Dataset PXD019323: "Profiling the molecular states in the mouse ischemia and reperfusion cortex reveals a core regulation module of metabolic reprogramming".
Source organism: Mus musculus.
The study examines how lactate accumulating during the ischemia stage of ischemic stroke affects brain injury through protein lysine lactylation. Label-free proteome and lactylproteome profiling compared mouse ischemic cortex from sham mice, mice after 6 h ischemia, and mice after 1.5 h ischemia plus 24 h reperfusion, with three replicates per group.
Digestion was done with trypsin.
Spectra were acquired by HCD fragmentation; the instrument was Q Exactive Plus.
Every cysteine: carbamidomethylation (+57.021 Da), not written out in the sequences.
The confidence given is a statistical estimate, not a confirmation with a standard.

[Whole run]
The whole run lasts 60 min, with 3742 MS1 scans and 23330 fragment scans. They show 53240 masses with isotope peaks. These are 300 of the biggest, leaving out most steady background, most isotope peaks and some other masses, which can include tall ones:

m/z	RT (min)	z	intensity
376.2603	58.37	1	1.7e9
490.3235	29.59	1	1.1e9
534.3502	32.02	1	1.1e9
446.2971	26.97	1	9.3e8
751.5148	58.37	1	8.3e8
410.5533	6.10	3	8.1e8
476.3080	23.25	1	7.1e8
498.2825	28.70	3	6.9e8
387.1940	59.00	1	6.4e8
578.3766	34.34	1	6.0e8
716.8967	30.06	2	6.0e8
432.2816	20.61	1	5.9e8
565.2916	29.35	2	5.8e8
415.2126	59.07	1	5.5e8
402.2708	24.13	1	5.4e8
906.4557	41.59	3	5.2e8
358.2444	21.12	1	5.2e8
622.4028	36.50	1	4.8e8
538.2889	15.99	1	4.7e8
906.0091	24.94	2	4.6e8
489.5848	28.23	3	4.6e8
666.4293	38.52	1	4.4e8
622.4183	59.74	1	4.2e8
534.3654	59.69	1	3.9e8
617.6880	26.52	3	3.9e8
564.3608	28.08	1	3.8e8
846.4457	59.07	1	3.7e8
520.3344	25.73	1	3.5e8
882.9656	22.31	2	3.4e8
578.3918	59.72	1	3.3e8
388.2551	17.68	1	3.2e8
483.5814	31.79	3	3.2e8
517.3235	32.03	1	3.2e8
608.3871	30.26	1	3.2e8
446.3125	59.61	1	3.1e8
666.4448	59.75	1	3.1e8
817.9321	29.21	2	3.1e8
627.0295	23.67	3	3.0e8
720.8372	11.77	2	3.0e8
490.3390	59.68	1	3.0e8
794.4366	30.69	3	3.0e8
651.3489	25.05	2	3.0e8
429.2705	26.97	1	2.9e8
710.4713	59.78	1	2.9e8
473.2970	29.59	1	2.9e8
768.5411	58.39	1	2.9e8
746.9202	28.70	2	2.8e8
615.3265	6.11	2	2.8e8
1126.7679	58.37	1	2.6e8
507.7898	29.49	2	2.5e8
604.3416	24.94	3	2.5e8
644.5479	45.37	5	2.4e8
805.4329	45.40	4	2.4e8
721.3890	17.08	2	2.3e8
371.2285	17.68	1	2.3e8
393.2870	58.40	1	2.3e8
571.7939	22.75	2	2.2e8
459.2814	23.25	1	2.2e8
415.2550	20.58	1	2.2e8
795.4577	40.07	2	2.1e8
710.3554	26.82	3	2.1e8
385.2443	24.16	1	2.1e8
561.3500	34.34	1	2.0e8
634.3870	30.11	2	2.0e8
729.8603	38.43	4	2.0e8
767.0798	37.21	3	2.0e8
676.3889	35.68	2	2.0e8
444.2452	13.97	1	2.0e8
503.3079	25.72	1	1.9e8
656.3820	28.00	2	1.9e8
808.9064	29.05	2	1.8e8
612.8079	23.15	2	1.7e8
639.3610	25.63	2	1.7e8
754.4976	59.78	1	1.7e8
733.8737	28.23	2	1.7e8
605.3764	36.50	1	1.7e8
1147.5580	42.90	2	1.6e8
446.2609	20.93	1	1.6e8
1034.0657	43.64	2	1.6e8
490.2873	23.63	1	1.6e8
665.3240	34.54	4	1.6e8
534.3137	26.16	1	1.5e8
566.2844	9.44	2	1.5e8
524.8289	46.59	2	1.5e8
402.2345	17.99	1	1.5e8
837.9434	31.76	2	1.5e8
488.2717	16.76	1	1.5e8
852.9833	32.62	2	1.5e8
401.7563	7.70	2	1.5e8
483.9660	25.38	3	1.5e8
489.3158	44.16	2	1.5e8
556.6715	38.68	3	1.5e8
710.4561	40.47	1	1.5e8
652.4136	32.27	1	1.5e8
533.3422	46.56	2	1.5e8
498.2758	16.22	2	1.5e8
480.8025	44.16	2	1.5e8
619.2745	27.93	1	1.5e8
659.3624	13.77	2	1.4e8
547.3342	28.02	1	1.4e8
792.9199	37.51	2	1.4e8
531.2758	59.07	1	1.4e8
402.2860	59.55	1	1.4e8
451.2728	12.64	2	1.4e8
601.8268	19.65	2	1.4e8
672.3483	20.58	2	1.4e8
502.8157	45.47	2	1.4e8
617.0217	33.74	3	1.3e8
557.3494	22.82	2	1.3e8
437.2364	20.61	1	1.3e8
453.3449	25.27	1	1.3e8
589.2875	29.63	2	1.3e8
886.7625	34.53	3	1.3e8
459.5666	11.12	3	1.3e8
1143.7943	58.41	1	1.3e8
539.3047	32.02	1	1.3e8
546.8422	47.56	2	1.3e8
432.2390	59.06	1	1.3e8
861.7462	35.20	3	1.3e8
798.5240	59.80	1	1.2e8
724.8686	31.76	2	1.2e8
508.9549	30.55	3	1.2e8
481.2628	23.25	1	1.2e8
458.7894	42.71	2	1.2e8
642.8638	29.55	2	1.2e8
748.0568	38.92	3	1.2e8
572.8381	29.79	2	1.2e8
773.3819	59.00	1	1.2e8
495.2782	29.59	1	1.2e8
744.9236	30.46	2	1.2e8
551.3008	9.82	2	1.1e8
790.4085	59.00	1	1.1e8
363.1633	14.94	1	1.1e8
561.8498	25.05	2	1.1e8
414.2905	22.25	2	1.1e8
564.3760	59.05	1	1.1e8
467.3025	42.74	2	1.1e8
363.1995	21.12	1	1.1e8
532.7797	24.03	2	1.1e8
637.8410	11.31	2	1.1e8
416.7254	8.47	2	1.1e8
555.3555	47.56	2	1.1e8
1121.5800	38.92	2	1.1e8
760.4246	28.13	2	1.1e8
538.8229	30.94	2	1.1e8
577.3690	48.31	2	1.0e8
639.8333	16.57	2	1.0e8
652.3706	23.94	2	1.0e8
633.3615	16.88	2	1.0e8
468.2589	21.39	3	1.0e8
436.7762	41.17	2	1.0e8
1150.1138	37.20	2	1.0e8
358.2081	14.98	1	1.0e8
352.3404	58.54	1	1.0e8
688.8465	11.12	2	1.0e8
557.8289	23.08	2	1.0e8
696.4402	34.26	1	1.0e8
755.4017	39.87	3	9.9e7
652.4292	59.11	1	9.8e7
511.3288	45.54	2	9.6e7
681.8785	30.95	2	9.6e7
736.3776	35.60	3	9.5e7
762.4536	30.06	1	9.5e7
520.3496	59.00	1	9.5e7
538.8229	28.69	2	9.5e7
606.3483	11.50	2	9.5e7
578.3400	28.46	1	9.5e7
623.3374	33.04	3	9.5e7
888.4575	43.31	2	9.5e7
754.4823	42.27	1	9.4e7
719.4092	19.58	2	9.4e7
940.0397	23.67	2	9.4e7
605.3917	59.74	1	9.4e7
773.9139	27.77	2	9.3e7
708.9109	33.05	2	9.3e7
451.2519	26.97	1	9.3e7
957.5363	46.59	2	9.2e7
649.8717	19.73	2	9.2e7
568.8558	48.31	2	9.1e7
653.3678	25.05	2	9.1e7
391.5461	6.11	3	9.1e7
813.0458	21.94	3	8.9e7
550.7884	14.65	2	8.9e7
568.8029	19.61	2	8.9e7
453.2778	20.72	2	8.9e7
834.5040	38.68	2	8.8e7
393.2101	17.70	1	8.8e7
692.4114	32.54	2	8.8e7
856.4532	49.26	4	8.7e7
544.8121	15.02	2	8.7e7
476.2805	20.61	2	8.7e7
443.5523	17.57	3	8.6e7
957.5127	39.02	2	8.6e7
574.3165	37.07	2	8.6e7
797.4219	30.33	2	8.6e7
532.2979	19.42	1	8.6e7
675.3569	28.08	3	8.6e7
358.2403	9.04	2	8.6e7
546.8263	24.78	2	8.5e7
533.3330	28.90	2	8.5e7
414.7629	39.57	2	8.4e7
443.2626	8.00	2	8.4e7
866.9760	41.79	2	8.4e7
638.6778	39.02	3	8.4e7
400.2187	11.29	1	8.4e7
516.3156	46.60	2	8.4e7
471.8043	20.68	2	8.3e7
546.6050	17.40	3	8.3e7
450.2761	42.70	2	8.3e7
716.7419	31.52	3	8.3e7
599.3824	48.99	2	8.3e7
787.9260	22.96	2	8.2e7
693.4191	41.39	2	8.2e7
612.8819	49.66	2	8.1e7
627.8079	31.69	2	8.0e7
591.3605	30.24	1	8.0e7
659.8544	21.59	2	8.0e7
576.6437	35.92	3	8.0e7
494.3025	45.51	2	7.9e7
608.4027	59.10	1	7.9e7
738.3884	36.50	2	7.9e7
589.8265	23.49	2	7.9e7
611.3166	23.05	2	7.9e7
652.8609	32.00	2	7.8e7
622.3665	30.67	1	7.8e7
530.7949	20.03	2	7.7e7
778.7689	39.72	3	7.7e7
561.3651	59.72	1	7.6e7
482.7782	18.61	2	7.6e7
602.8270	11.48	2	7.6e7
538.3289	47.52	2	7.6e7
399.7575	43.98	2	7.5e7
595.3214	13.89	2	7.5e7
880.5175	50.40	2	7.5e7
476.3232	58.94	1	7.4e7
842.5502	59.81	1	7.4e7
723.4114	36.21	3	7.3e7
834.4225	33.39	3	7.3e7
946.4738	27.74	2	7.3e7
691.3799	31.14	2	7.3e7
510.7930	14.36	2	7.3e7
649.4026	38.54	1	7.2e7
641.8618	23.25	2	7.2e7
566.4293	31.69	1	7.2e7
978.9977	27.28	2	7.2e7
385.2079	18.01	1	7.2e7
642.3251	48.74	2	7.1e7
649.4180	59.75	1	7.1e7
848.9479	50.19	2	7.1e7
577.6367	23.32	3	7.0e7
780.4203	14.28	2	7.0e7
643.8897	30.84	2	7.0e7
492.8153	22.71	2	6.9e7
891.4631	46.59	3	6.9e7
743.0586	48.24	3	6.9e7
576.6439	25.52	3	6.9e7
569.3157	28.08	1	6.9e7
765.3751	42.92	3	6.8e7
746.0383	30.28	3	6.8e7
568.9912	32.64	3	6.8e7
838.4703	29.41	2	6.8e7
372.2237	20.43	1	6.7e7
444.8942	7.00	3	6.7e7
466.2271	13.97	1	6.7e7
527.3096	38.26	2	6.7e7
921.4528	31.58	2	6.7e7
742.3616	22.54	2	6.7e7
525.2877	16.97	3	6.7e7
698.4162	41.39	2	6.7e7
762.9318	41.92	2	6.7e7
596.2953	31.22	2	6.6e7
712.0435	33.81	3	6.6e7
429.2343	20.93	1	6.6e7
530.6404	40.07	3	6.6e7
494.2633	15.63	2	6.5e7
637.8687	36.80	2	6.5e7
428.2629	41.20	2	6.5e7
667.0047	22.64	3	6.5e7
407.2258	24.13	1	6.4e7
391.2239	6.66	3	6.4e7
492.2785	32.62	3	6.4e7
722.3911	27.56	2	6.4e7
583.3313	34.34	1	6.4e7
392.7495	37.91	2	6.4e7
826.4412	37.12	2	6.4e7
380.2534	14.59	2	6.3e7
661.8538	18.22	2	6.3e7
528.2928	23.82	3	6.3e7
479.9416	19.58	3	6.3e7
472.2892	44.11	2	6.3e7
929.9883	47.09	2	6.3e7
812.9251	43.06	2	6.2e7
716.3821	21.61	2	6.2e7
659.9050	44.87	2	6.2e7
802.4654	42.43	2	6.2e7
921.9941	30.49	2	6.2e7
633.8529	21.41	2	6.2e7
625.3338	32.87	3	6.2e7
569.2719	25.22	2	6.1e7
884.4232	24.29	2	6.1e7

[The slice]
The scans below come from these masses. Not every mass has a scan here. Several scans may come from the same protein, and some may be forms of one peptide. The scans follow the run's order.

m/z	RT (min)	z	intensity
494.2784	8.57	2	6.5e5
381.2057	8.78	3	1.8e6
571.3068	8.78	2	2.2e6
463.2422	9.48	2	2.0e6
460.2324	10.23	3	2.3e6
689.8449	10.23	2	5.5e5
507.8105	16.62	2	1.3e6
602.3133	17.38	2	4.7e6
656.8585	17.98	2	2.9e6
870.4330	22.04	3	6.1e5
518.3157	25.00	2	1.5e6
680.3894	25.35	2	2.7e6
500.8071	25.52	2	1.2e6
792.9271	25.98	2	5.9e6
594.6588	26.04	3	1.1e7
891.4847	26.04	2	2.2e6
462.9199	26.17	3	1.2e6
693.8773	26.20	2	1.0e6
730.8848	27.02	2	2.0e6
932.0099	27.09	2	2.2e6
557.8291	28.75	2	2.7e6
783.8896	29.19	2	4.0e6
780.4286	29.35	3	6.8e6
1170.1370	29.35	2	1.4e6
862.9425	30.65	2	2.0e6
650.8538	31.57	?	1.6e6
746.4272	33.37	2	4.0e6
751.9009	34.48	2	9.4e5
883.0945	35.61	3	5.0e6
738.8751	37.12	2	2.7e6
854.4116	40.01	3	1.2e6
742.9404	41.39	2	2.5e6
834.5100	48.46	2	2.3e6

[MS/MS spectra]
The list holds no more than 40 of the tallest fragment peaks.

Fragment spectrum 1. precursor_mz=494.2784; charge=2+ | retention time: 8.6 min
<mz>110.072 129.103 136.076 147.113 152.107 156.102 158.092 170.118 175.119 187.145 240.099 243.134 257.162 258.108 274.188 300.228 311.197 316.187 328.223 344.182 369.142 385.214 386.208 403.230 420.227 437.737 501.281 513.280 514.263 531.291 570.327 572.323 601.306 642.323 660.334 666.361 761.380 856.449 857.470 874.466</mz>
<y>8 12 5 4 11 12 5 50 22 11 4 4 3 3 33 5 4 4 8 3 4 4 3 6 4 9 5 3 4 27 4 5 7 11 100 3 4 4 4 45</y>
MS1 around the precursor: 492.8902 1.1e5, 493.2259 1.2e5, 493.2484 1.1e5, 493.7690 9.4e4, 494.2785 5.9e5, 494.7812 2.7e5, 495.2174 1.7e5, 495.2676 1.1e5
Putative IDs:
#1 LK(hib)EQEVR (confidence 0.90)
From: NADH dehydrogenase [ubiquinone] 1 beta subcomplex subunit 5, mitochondrial (Ndufb5, Q9CQH3)
What each peak is: 158.092 y1-NH3, 175.119 y1, 240.099 int. EQ-H2O, 257.162 y2-NH3, 258.108 int. EQ, 274.188 y2, 300.228 a2, 311.197 b2-NH3, 316.187 int. K(hib)E-CO, 328.223 b2, 344.182 int. K(hib)E, 386.208 y3-NH3, 403.230 y3, 437.737 y6^2+, 513.280 y4-H2O, 514.263 y4-NH3, 531.291 y4, 642.323 y5-H2O, 660.334 y5, 856.449 y6-H2O, 874.466 y6

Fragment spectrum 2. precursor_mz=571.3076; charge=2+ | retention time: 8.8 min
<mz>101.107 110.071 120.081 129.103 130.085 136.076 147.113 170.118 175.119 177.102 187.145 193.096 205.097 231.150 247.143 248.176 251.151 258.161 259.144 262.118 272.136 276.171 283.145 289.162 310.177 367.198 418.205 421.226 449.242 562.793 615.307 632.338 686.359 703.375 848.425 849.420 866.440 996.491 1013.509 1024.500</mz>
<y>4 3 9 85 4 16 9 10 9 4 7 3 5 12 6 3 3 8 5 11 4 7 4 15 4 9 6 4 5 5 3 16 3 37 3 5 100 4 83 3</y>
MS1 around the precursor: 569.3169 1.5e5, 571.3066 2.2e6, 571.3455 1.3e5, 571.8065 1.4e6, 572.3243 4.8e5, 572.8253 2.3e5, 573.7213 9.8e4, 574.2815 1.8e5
Putative IDs:
#1 KFYAK(hib)ENR (confidence 0.90)
From: CDGSH iron-sulfur domain-containing protein 1 (Cisd1, Q91WS0)
What each peak is: 101.107 a1, 120.081 immonium F, 136.076 immonium Y, 175.119 y1, 248.176 a2, 258.161 b2-H2O, 259.144 b2-NH3, 272.136 y2-NH3, 276.171 b2, 289.162 y2, 418.205 y3, 421.226 b3-H2O, 449.242 int. YAK(hib), 562.793 prec-NH3^2+, 615.307 y4-NH3, 632.338 y4, 703.375 y5, 848.425 y6-H2O, 849.420 y6-NH3, 866.440 y6, 1013.509 y7

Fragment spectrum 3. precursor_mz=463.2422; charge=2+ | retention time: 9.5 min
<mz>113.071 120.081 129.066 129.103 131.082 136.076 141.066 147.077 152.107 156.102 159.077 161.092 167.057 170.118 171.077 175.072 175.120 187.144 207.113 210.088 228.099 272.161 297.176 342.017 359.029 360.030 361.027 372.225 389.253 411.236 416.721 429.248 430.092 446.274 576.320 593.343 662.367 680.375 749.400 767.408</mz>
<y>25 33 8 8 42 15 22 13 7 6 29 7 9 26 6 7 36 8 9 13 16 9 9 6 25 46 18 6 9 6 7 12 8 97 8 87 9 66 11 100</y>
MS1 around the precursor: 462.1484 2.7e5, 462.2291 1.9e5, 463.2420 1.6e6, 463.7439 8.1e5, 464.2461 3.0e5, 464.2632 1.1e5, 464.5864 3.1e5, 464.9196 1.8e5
Putative IDs:
#1 GTSSFGK(hib)R (confidence 0.90)
From: Large ribosomal subunit protein eL37 (Rpl37, Q9D823)
What each peak is: 120.081 immonium F, 131.082 a2, 141.066 b2-H2O, 147.077 int. SS-CO, 159.077 b2, 175.072 int. SS, 175.120 y1, 228.099 b3-H2O, 272.161 int. GK(hib), 297.176 y4^2+, 372.225 y2-NH3, 389.253 y2, 429.248 y3-NH3, 446.274 y3, 576.320 y4-NH3, 593.343 y4, 662.367 y5-H2O, 680.375 y5, 749.400 y6-H2O, 767.408 y6

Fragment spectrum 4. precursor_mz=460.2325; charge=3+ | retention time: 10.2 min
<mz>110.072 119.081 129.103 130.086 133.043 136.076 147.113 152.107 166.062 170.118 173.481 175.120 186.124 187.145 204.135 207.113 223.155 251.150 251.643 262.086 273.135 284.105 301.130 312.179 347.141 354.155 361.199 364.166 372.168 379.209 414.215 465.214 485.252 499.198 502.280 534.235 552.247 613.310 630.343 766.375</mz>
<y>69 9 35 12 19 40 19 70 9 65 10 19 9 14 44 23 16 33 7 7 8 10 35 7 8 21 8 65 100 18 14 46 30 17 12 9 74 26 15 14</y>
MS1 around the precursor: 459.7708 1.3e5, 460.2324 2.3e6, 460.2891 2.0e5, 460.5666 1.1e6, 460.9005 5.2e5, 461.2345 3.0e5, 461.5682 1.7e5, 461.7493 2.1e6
Putative IDs:
#1 AYHLQK(hib)STCGK (confidence 0.90)
From: Large ribosomal subunit protein eL37 (Rpl37, Q9D823)
What each peak is: 110.072 immonium H, 129.103 y1-H2O, 130.086 y1-NH3, 133.043 immonium C(cam), 136.076 immonium Y, 147.113 y1, 186.124 y2-H2O, 204.135 y2, 207.113 a2, 223.155 int. HL-CO, 251.150 int. HL, 262.086 int. TC, 273.135 int. YH-CO, 301.130 int. YH, 347.141 y3-NH3, 354.155 b3-H2O, 364.166 y3, 372.168 b3, 379.209 int. HLQ, 414.215 int. YHL, 465.214 y4, 485.252 b4, 534.235 y5-H2O, 552.247 y5, 613.310 b5, 766.375 y6

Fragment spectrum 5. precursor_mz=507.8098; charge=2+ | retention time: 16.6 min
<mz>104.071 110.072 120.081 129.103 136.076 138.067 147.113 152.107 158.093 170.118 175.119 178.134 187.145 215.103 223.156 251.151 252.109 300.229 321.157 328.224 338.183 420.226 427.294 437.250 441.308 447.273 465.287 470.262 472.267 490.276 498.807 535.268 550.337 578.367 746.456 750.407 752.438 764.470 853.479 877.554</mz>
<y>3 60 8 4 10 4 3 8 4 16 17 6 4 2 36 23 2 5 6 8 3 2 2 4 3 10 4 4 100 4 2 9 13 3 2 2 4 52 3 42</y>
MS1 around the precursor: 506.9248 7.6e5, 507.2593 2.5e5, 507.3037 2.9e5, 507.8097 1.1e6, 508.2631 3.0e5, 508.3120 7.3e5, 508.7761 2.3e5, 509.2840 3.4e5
Putative IDs:
#1 HLK(hib)IVYR (confidence 0.90)
From: Large ribosomal subunit protein eL37 (Rpl37, Q9D823)
What each peak is: 110.072 immonium H, 136.076 immonium Y, 158.093 y1-NH3, 175.119 y1, 223.156 a2, 251.151 b2, 300.229 int. LK(hib)-CO, 321.157 y2-NH3, 328.224 int. LK(hib), 338.183 y2, 420.226 y3-NH3, 427.294 int. K(hib)IV, 437.250 y3, 441.308 int. LK(hib)I, 447.273 b3-H2O, 465.287 b3, 498.807 prec-H2O^2+, 550.337 y4, 578.367 b4, 764.470 y5, 877.554 y6

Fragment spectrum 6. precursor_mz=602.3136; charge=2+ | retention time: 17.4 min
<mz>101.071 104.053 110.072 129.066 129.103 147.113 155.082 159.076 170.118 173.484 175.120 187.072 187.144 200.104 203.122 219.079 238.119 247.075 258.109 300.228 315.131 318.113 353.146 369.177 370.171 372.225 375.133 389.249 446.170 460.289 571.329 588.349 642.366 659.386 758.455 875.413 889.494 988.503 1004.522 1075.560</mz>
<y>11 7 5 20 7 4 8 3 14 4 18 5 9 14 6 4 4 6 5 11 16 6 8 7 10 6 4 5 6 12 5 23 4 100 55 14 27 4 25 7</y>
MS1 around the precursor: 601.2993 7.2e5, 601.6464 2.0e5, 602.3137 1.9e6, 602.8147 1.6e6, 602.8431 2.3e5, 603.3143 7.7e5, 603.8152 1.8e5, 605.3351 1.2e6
Putative IDs:
#1 GAADMVAQAK(hib)R (confidence 0.90)
From: Dihydropyrimidinase-related protein 4 (Dpysl4, O35098)
What each peak is: 101.071 a2, 104.053 immonium M, 129.066 b2, 159.076 int. AD-CO, 175.120 y1, 187.072 int. AD, 200.104 b3, 219.079 int. DM-CO, 247.075 int. DM, 258.109 int. AAD, 315.131 b4, 318.113 int. ADM, 372.225 y2-NH3, 389.249 y2, 446.170 b5, 460.289 y3, 588.349 y4, 659.386 y5, 758.455 y6, 889.494 y7, 1004.522 y8, 1075.560 y9

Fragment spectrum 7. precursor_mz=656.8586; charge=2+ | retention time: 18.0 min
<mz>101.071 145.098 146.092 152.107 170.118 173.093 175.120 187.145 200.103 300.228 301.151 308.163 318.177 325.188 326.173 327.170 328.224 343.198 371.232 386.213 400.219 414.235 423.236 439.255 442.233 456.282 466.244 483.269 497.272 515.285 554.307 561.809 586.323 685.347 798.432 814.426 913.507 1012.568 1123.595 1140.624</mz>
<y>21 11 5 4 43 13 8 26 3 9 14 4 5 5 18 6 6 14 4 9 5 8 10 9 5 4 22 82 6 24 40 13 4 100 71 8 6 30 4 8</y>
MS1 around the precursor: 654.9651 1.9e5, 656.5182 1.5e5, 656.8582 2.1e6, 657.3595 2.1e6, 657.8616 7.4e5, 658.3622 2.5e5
Putative IDs:
#1 TAQK(hib)IMAPPGGR (confidence 0.90)
From: Dihydropyrimidinase-related protein 4 (Dpysl4, O35098)
What each peak is: 101.071 immonium Q, 145.098 a2, 173.093 b2, 175.120 y1, 200.103 int. AQ, 300.228 int. K(hib)I-CO, 301.151 b3, 328.224 int. K(hib)I, 343.198 int. QK(hib), 386.213 y4, 414.235 int. AQK(hib), 456.282 int. QK(hib)I, 466.244 y5-NH3, 483.269 y5, 497.272 b4-H2O, 515.285 b4, 554.307 y6, 685.347 y7, 798.432 y8, 1012.568 y9, 1123.595 y10-NH3, 1140.624 y10

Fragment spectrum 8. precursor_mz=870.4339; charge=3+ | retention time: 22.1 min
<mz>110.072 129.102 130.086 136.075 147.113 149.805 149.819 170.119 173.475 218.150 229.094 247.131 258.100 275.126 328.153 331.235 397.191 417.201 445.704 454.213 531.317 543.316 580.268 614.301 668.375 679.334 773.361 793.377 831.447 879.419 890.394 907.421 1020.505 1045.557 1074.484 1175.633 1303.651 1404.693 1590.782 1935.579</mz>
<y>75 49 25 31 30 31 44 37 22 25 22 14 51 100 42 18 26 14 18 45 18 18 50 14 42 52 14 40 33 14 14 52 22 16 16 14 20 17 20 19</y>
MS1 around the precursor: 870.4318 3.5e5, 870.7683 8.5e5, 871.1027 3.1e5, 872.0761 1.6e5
Putative IDs:
#1 HHAAYVNNLNATEEK(hib)YHEALAK (confidence 0.90)
From: Superoxide dismutase [Mn], mitochondrial (Sod2, P09671)
What each peak is: 110.072 immonium H, 129.102 y1-H2O, 130.086 y1-NH3, 136.075 immonium Y, 147.113 y1, 218.150 y2, 229.094 int. NN, 247.131 a2, 275.126 b2, 328.153 b3-H2O, 331.235 y3, 397.191 b7^2+, 417.201 b4, 445.704 b8-NH3^2+, 454.213 b8^2+, 531.317 y5, 580.268 b5, 668.375 y6, 679.334 b6, 793.377 b7, 831.447 y7, 879.419 a8, 890.394 b8-NH3, 907.421 b8, 1020.505 b9, 1303.651 y10, 1404.693 y11

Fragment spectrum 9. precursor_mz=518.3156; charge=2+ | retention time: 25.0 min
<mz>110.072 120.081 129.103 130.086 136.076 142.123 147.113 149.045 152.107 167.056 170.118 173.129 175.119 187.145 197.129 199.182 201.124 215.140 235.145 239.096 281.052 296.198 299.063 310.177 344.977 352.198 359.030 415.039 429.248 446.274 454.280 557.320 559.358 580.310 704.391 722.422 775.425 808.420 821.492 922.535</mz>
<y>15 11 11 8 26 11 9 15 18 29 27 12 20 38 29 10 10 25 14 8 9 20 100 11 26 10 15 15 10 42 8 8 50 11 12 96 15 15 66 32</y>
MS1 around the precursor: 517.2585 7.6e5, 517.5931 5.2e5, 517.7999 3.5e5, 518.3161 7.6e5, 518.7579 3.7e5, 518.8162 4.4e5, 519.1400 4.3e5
Putative IDs:
#1 LTVYLGK(hib)R (confidence 0.90)
From: Beta-arrestin-1 (Arrb1, Q8BWG8) (or a close relative)
What each peak is: 136.076 immonium Y, 173.129 int. TV-CO, 175.119 y1, 187.145 a2, 197.129 b2-H2O, 201.124 int. TV, 215.140 b2, 296.198 b3-H2O, 429.248 y3-NH3, 446.274 y3, 559.358 y4, 722.422 y5, 821.492 y6, 922.535 y7

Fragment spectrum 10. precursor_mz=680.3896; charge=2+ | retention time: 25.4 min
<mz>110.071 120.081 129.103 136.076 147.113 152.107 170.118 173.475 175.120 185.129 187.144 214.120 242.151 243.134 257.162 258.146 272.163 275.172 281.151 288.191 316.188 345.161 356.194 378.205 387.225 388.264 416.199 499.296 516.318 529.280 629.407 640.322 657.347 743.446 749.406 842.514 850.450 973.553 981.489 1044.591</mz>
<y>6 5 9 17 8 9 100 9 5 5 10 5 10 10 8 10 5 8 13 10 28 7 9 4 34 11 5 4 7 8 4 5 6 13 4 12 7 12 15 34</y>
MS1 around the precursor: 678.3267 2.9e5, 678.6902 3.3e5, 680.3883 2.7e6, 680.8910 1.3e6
Putative IDs:
#1 TK(hib)AMVNLQIQK (confidence 0.90)
From: CDGSH iron-sulfur domain-containing protein 1 (Cisd1, Q91WS0)
What each peak is: 129.103 y1-H2O, 147.113 y1, 257.162 y2-H2O, 258.146 y2-NH3, 275.172 y2, 288.191 a2, 316.188 b2, 345.161 int. MVN, 356.194 int. NLQ, 387.225 b3, 416.199 int. AMVN, 516.318 y4, 629.407 y5, 743.446 y6, 842.514 y7, 973.553 y8, 1044.591 y9

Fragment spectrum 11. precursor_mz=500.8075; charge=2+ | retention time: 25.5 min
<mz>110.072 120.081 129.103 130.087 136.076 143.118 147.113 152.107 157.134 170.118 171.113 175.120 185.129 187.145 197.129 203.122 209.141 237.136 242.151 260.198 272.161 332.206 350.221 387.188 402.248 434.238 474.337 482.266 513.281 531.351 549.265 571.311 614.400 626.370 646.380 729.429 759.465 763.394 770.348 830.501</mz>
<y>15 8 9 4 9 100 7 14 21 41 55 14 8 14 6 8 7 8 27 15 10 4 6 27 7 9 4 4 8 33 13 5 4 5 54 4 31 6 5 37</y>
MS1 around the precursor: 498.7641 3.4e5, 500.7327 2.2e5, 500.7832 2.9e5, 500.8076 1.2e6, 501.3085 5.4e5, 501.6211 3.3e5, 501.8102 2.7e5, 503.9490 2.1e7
Putative IDs:
#1 GLALDGK(hib)LK (confidence 0.85)
#2 GIALDGK(hib)IK (confidence 0.05)
From: Beta-arrestin-1 (Arrb1, Q8BWG8) (or a close relative)
What each peak is under the best match: 129.103 y1-H2O, 130.087 y1-NH3, 143.118 a2, 147.113 y1, 157.134 int. LA-CO, 171.113 b2, 185.129 int. LA, 242.151 b3, 260.198 y2, 272.161 int. GK(hib), 387.188 int. DGK(hib), 531.351 y4, 646.380 y5, 759.465 y6, 830.501 y7

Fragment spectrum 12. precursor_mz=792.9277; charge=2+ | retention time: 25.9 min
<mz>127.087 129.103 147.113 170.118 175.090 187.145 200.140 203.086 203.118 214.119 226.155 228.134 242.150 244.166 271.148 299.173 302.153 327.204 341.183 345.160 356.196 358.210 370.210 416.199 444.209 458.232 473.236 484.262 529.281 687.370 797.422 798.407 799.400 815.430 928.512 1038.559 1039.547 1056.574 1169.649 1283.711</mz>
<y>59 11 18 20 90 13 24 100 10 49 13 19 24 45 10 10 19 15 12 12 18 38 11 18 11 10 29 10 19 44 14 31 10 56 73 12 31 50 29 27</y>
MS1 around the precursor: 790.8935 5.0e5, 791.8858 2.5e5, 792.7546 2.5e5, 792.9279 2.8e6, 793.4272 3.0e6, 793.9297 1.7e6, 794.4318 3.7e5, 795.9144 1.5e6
Putative IDs:
#1 AMVNLQIQK(hib)DNPK (confidence 0.90)
From: CDGSH iron-sulfur domain-containing protein 1 (Cisd1, Q91WS0)
What each peak is: 129.103 y1-H2O, 147.113 y1, 175.090 a2, 200.140 int. NL-CO, 203.086 b2, 214.119 int. VN, 226.155 y2-H2O, 228.134 int. NL, 242.150 int. LQ, 244.166 y2, 302.153 b3, 327.204 int. VNL, 341.183 y3-NH3, 345.160 int. MVN, 356.196 int. NLQ, 358.210 y3, 370.210 int. QIQ, 416.199 b4, 444.209 int. K(hib)DN, 473.236 y4, 529.281 b5, 687.370 y5, 797.422 y6-H2O, 798.407 y6-NH3, 815.430 y6, 928.512 y7, 1038.559 y8-H2O, 1039.547 y8-NH3, 1056.574 y8, 1169.649 y9, 1283.711 y10

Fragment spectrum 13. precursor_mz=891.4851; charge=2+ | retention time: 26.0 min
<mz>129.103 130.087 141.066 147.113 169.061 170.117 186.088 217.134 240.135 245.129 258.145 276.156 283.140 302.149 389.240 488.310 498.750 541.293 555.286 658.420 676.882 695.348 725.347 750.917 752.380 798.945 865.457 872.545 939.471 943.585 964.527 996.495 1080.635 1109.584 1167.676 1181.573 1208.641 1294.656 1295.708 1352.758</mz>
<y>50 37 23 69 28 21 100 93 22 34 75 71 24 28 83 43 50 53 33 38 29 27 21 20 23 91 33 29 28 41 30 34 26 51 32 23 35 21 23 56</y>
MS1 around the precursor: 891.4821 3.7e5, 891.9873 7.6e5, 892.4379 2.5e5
Putative IDs:
#1 ANPFGGASHAK(hib)GIVLEK (confidence 0.90)
From: Small ribosomal subunit protein uS12 (Rps23, P62267)
What each peak is: 129.103 y1-H2O, 130.087 y1-NH3, 147.113 y1, 169.061 b2-NH3, 186.088 b2, 217.134 int. PF-CO, 245.129 int. PF, 258.145 y2-H2O, 276.156 y2, 283.140 b3, 302.149 int. PFG, 389.240 y3, 488.310 y4, 658.420 y6, 676.882 y13^2+, 798.945 y15^2+, 872.545 y7, 943.585 y8, 1080.635 y9, 1167.676 y10, 1181.573 b12, 1294.656 b13, 1352.758 y13

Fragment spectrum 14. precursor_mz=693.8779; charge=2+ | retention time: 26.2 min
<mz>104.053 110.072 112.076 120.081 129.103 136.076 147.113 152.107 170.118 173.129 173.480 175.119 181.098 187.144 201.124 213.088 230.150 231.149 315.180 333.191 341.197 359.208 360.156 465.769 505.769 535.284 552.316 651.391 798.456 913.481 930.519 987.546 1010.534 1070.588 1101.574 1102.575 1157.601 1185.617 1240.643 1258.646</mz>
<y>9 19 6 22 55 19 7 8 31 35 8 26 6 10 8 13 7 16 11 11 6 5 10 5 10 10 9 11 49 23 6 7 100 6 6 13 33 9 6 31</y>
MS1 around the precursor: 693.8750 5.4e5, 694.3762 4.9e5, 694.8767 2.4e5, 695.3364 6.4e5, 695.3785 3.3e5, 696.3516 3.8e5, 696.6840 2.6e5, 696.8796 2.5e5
Putative IDs:
#1 KTFPDFVYK(hib)R (confidence 0.90)
From: Dihydropyrimidinase-related protein 4 (Dpysl4, O35098)
What each peak is: 120.081 immonium F, 136.076 immonium Y, 175.119 y1, 213.088 int. PD, 230.150 b2, 359.208 b3-H2O, 360.156 int. FPD, 505.769 y7^2+, 535.284 y3-NH3, 552.316 y3, 651.391 y4, 798.456 y5, 913.481 y6, 1010.534 y7, 1157.601 y8, 1240.643 y9-H2O, 1258.646 y9

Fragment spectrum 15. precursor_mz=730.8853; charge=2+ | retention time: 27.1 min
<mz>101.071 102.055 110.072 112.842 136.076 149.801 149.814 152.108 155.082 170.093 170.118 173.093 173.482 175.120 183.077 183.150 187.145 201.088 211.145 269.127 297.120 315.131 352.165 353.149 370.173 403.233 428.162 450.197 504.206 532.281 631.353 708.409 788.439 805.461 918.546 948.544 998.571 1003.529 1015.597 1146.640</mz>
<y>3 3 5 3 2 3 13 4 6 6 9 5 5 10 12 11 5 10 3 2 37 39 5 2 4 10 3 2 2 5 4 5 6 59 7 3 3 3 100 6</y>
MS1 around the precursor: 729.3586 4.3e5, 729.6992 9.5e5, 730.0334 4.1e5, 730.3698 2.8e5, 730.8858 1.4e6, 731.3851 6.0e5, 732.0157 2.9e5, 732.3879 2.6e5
Putative IDs:
#1 EANMPLPGYK(hib)VR (confidence 0.90)
From: Plastin-3 (Pls3, Q99K51)
What each peak is: 102.055 a1, 136.076 immonium Y, 155.082 int. PG, 173.093 a2, 175.120 y1, 183.077 b2-H2O, 183.150 int. PL-CO, 201.088 b2, 211.145 int. PL, 297.120 b3-H2O, 315.131 b3, 403.233 y6^2+, 428.162 b4-H2O, 532.281 int. PGYK(hib), 708.409 y5, 788.439 y6-NH3, 805.461 y6, 918.546 y7, 998.571 y8-NH3, 1015.597 y8, 1146.640 y9

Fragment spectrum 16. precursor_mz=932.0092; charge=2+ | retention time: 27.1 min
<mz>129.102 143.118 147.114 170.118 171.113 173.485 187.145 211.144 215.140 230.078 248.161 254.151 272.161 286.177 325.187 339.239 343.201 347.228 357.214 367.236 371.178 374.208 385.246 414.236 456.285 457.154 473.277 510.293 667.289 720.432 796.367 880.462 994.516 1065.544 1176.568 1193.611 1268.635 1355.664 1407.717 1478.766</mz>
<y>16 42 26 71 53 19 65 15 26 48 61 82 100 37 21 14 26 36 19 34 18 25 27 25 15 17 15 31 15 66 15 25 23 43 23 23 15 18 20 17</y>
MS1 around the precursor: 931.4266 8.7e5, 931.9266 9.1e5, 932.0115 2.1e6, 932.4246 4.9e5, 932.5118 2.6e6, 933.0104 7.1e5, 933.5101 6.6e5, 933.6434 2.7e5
Putative IDs:
#1 AVTIAK(hib)QANCPLYVTK (confidence 0.90)
From: Dihydropyrimidinase-related protein 4 (Dpysl4, O35098)
What each peak is: 129.102 y1-H2O, 143.118 a2, 147.114 y1, 171.113 b2, 187.145 int. TI-CO, 211.144 int. PL, 215.140 int. TI, 248.161 y2, 254.151 b3-H2O, 272.161 b3, 286.177 int. AK(hib), 343.201 int. K(hib)Q, 347.228 y3, 367.236 b4-H2O, 371.178 int. CPL, 374.208 int. PLY, 385.246 b4, 414.236 int. AK(hib)Q, 456.285 b5, 473.277 int. PLYV, 510.293 y4, 720.432 y6, 880.462 y7, 994.516 y8, 1065.544 y9, 1176.568 y10-NH3, 1193.611 y10, 1407.717 y11, 1478.766 y12

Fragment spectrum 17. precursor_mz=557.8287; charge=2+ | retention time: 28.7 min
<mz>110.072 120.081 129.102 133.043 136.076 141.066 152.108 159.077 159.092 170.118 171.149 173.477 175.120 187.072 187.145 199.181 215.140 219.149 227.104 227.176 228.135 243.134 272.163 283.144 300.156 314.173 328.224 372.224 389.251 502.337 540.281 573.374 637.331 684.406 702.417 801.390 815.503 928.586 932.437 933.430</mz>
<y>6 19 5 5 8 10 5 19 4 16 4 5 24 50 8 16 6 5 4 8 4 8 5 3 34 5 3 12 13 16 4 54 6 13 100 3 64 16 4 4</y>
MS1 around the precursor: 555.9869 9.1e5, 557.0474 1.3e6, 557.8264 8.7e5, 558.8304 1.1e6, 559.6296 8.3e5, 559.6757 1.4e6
Putative IDs:
#1 GELLEAIK(hib)R (confidence 0.90)
From: Superoxide dismutase [Mn], mitochondrial (Sod2, P09671)
What each peak is: 159.077 a2, 175.120 y1, 187.072 b2, 199.181 int. LL-CO, 215.140 int. EL-CO, 227.176 int. LL, 243.134 int. EL, 272.163 a3, 300.156 b3, 314.173 int. LEA, 328.224 int. IK(hib), 372.224 y2-NH3, 389.251 y2, 502.337 y3, 573.374 y4, 684.406 y5-H2O, 702.417 y5, 815.503 y6, 928.586 y7

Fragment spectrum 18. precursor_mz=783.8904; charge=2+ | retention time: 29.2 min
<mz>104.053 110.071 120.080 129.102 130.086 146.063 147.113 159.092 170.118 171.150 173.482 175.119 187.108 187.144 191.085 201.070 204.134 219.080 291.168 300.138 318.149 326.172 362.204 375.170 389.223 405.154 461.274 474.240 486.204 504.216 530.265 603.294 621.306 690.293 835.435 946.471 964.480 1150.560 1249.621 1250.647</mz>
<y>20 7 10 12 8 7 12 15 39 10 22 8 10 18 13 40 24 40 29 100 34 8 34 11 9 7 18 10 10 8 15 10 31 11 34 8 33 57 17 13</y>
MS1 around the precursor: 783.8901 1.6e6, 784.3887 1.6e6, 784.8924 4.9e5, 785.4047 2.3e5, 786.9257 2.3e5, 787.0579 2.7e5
Putative IDs:
#1 MSVVWEK(hib)CVASGK (confidence 0.90)
From: Dihydropyrimidinase-related protein 4 (Dpysl4, O35098)
What each peak is: 104.053 immonium M, 129.102 y1-H2O, 130.086 y1-NH3, 147.113 y1, 159.092 immonium W, 187.108 y2-NH3, 191.085 a2, 201.070 b2-H2O, 204.134 y2, 219.080 b2, 291.168 y3, 300.138 b3-H2O, 318.149 b3, 362.204 y4, 375.170 int. K(hib)C, 461.274 y5, 474.240 int. K(hib)CV, 486.204 int. EK(hib)C-H2O, 504.216 int. EK(hib)C, 530.265 int. WEK(hib), 603.294 b5, 621.306 y6, 690.293 int. WEK(hib)C, 835.435 y7, 946.471 b7, 964.480 y8, 1150.560 y9, 1249.621 y10

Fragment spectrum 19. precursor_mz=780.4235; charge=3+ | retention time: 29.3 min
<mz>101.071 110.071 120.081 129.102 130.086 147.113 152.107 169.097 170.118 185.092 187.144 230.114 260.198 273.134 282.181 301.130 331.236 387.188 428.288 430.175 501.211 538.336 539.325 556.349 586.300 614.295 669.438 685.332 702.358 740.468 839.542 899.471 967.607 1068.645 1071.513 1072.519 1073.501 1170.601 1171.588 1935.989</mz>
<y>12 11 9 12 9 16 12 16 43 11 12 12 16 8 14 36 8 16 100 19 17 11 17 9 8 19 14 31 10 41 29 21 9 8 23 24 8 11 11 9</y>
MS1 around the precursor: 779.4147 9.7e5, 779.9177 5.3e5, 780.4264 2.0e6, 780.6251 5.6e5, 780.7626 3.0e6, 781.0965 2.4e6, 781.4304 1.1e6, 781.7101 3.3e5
Putative IDs:
#1 YHEALAK(hib)GDVTTQVALQPALK (confidence 0.90)
From: Superoxide dismutase [Mn], mitochondrial (Sod2, P09671)
What each peak is: 101.071 immonium Q, 110.071 immonium H, 129.102 y1-H2O, 130.086 y1-NH3, 147.113 y1, 169.097 int. PA, 230.114 int. TQ, 260.198 y2, 273.134 a2, 282.181 int. PAL, 301.130 b2, 331.236 y3, 387.188 int. K(hib)GD, 428.288 y4, 430.175 b3, 501.211 b4, 539.325 y5-NH3, 556.349 y5, 586.300 a5, 614.295 b5, 669.438 y6, 685.332 b6, 740.468 y7, 839.542 y8, 899.471 b7, 967.607 y9, 1068.645 y10, 1071.513 b9, 1072.519 b9 M+1

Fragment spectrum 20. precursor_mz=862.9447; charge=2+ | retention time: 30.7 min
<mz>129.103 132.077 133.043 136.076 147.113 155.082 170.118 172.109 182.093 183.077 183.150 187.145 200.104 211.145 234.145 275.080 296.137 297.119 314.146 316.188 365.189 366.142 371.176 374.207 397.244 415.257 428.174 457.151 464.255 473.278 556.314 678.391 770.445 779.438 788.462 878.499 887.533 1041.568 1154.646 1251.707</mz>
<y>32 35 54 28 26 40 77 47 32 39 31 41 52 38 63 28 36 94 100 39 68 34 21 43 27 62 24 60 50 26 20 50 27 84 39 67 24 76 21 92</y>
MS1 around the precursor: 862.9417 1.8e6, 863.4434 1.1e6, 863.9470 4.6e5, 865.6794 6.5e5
Putative IDs:
#1 QANCPLYVTK(hib)VMSK (confidence 0.90)
From: Dihydropyrimidinase-related protein 4 (Dpysl4, O35098)
What each peak is: 129.103 y1-H2O, 133.043 immonium C(cam), 136.076 immonium Y, 147.113 y1, 172.109 a2, 182.093 b2-H2O, 183.077 b2-NH3, 183.150 int. PL-CO, 200.104 b2, 211.145 int. PL, 234.145 y2, 275.080 int. NC, 296.137 b3-H2O, 297.119 b3-NH3, 314.146 b3, 316.188 int. TK(hib), 365.189 y3, 371.176 int. CPL, 374.207 int. PLY, 397.244 int. VTK(hib)-H2O, 415.257 int. VTK(hib), 457.151 b4-NH3, 464.255 y4, 473.278 int. PLYV, 678.391 y5, 779.438 y6, 788.462 int. PLYVTK(hib), 878.499 y7, 1041.568 y8, 1154.646 y9, 1251.707 y10

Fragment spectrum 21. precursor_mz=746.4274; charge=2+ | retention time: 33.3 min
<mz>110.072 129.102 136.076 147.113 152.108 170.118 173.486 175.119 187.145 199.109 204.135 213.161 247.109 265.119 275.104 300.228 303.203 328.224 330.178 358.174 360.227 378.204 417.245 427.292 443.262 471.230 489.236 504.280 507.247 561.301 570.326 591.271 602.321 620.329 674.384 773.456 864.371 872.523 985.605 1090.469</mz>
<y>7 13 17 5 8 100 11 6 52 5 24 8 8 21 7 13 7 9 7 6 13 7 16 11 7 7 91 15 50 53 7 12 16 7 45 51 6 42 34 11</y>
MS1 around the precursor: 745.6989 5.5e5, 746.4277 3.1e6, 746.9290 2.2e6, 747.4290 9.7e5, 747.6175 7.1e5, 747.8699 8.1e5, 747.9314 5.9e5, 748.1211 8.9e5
Putative IDs:
#1 EYK(hib)LVVLGSGGVGK (confidence 0.65)
#2 EYK(hib)LVVIGSGGVGK (confidence 0.25)
From: Ras-related protein Rap-1b (Rap1b, Q99JI6) (or a close relative)
What each peak is under the best match: 129.102 y1-H2O, 136.076 immonium Y, 147.113 y1, 204.135 y2, 213.161 int. LV, 265.119 a2, 275.104 b2-H2O, 300.228 int. K(hib)L-CO, 303.203 y3, 328.224 int. K(hib)L, 360.227 y4, 378.204 int. YK(hib), 417.245 y5, 427.292 int. K(hib)LV, 489.236 b3-H2O, 504.280 y6, 507.247 b3, 561.301 y7, 602.321 b4-H2O, 620.329 b4, 674.384 y8, 773.456 y9, 872.523 y10, 985.605 y11

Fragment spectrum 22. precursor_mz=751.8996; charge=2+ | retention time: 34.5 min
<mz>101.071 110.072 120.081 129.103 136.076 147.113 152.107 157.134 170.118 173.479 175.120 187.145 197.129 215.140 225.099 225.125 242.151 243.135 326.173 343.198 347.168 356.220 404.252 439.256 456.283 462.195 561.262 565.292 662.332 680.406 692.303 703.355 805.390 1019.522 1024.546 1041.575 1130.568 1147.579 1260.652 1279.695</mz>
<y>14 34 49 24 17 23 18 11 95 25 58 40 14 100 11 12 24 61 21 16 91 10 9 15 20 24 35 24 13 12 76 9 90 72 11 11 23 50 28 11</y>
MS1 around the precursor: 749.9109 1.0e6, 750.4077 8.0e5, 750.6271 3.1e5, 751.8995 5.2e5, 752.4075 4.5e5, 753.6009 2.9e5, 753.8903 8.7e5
Putative IDs:
#1 EIIQK(hib)LMVDGDR (confidence 0.90)
From: Plastin-3 (Pls3, Q99K51)
What each peak is: 101.071 immonium Q, 175.120 y1, 215.140 a2, 225.125 b2-H2O, 242.151 int. IQ, 243.135 b2, 343.198 int. QK(hib), 347.168 y3, 356.220 b3, 456.283 int. IQK(hib), 462.195 y4, 561.262 y5, 565.292 y9-H2O^2+, 680.406 b5-H2O, 692.303 y6, 805.390 y7, 1019.522 y8, 1147.579 y9, 1260.652 y10

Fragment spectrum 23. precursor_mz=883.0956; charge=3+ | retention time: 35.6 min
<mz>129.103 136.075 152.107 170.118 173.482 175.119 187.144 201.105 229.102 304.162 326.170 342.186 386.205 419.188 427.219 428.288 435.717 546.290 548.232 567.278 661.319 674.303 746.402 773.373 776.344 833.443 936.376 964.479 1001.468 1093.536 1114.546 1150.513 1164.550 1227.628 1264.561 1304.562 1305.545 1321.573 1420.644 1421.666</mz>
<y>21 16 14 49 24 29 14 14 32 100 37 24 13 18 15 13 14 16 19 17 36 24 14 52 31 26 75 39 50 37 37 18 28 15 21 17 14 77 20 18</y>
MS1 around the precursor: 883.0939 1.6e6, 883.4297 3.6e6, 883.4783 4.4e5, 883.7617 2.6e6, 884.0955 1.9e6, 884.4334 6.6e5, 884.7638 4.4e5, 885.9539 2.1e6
Putative IDs:
#1 VKDTDDVPMILVGNK(hib)CDLEDER (confidence 0.90)
From: Ras-related protein Rap-1b (Rap1b, Q99JI6)
What each peak is: 175.119 y1, 201.105 int. PM-CO, 229.102 int. PM, 304.162 y2, 326.170 b3-NH3, 342.186 int. PMI, 386.205 int. GNK(hib), 419.188 y3, 427.219 b4-NH3, 435.717 b8^2+, 548.232 y4, 661.319 y5, 674.303 b6, 773.373 b7, 776.344 y6, 936.376 y7, 1001.468 b9, 1114.546 b10, 1150.513 y8, 1227.628 b11, 1264.561 y9, 1304.562 y10-NH3, 1321.573 y10, 1420.644 y11

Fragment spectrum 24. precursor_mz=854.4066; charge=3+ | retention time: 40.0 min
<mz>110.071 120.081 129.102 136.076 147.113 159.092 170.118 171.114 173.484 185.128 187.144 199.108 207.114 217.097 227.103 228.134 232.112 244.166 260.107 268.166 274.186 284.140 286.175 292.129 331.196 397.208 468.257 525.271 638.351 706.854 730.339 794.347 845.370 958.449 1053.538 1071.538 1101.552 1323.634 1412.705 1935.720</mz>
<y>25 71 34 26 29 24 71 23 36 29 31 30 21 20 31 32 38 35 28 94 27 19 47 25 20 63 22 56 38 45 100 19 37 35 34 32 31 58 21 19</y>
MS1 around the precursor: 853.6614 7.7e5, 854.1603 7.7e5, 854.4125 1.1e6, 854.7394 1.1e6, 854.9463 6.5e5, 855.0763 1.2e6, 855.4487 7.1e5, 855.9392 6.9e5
Putative IDs:
#1 GDGPWYQFPTPEK(hib)EFIDHSPK (confidence 0.35)
From: NADH dehydrogenase [ubiquinone] 1 beta subcomplex subunit 5, mitochondrial (Ndufb5, Q9CQH3), if the peptide is right
What each peak is: 110.071 immonium H, 120.081 immonium F, 129.102 y1-H2O, 136.076 immonium Y, 147.113 y1, 159.092 immonium W, 244.166 y2, 331.196 y3, 468.257 y4, 706.854 y11^2+, 1412.705 y11

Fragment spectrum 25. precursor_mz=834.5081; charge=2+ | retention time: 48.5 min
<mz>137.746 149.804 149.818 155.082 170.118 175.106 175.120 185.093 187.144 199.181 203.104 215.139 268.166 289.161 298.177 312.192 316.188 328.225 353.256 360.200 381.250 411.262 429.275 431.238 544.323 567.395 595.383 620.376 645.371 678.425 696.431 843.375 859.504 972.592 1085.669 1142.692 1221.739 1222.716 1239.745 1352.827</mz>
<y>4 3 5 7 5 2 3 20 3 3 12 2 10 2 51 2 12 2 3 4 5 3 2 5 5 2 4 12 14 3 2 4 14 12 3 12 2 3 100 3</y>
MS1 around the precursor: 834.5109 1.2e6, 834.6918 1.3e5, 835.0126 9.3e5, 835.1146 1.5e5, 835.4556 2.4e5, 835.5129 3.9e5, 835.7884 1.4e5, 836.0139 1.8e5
Putative IDs:
#1 TTLLPGLLK(hib)TIAANR (confidence 0.90)
From: Phenylalanine--tRNA ligase beta subunit (Farsb, Q9WUA2)
What each peak is: 155.082 int. PG, 175.106 a2, 175.120 y1, 185.093 b2-H2O, 187.144 int. TL-CO, 203.104 b2, 215.139 int. TL, 268.166 int. LPG, 289.161 y2, 298.177 b3-H2O, 316.188 b3, 328.225 int. LK(hib), 360.200 y3, 381.250 int. LLPG, 411.262 b4-H2O, 429.275 b4, 431.238 y4, 544.323 y5, 595.383 int. PGLLK(hib), 620.376 y11^2+, 645.371 y6, 678.425 b7-H2O, 696.431 b7, 859.504 y7, 972.592 y8, 1085.669 y9, 1142.692 y10, 1221.739 y11-H2O, 1222.716 y11-NH3, 1239.745 y11, 1352.827 y12

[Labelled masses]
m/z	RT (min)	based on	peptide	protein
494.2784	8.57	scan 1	LK(hib)EQEVR	Ndufb5
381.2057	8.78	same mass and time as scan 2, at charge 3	KFYAK(hib)ENR	Cisd1
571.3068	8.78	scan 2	KFYAK(hib)ENR	Cisd1
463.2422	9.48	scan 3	GTSSFGK(hib)R	Rpl37
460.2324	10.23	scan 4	AYHLQK(hib)STCGK	Rpl37
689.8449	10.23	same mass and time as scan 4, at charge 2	AYHLQK(hib)STCGK	Rpl37
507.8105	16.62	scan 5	HLK(hib)IVYR	Rpl37
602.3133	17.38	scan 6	GAADMVAQAK(hib)R	Dpysl4
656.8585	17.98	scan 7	TAQK(hib)IMAPPGGR	Dpysl4
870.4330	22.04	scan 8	HHAAYVNNLNATEEK(hib)YHEALAK	Sod2
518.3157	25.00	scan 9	LTVYLGK(hib)R	Arrb1 (or a close relative)
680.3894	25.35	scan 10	TK(hib)AMVNLQIQK	Cisd1
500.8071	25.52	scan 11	GLALDGK(hib)LK	Arrb1 (or a close relative)
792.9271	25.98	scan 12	AMVNLQIQK(hib)DNPK	Cisd1
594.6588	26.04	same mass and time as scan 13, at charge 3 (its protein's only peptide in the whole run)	ANPFGGASHAK(hib)GIVLEK	Rps23 (rests on one peptide)
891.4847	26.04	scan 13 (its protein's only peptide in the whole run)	ANPFGGASHAK(hib)GIVLEK	Rps23 (rests on one peptide)
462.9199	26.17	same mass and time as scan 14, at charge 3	KTFPDFVYK(hib)R	Dpysl4
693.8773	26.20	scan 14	KTFPDFVYK(hib)R	Dpysl4
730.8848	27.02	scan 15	EANMPLPGYK(hib)VR	Pls3
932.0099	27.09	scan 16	AVTIAK(hib)QANCPLYVTK	Dpysl4
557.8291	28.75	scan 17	GELLEAIK(hib)R	Sod2
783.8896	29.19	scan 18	MSVVWEK(hib)CVASGK	Dpysl4
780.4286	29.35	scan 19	YHEALAK(hib)GDVTTQVALQPALK	Sod2
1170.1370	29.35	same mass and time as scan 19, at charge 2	YHEALAK(hib)GDVTTQVALQPALK	Sod2
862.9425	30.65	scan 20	QANCPLYVTK(hib)VMSK	Dpysl4
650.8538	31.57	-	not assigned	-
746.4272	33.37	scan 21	EYK(hib)LVVLGSGGVGK (I or L uncertain)	Rap1b (or a close relative)
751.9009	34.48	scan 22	EIIQK(hib)LMVDGDR	Pls3
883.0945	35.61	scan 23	VKDTDDVPMILVGNK(hib)CDLEDER	Rap1b
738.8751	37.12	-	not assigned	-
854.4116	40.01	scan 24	GDGPWYQFPTPEK(hib)EFIDHSPK (only a guess)	Ndufb5, if the peptide is right
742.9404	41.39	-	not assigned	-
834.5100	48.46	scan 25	TTLLPGLLK(hib)TIAANR	Farsb

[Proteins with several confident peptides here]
- Scans 2, 10 and 12: 3 peptides of CDGSH iron-sulfur domain-containing protein 1 (Cisd1, Q91WS0). These scans cover residues 33-55 of its 108 residues.
- Scans 3, 4 and 5: 3 peptides of Large ribosomal subunit protein eL37 (Rpl37, Q9D823). These scans cover residues 4-11, 26-36 and 66-72 of its 97 residues.
- Scans 6, 7, 14, 16, 18 and 20: 6 peptides of Dihydropyrimidinase-related protein 4 (Dpysl4, O35098). These scans cover residues 239-269, 362-374, 472-481 and 554-565 of its 572 residues.
- Scans 8, 17 and 19: 3 peptides of Superoxide dismutase [Mn], mitochondrial (Sod2, P09671). These scans cover residues 54-89 and 115-123 of its 222 residues.
- Scans 9 and 11: 2 peptides of Beta-arrestin-1 (Arrb1, Q8BWG8). These scans cover residues 18-25 and 286-294 of its 418 residues. Each could also come from a close relative.
- Scans 15 and 22: 2 peptides of Plastin-3 (Pls3, Q99K51). These scans cover residues 43-66 of its 630 residues.
- Scans 21 and 23: 2 peptides of Ras-related protein Rap-1b (Rap1b, Q99JI6). These scans cover residues 3-16 and 103-124 of its 184 residues. 1 of the peptides could also come from a close relative.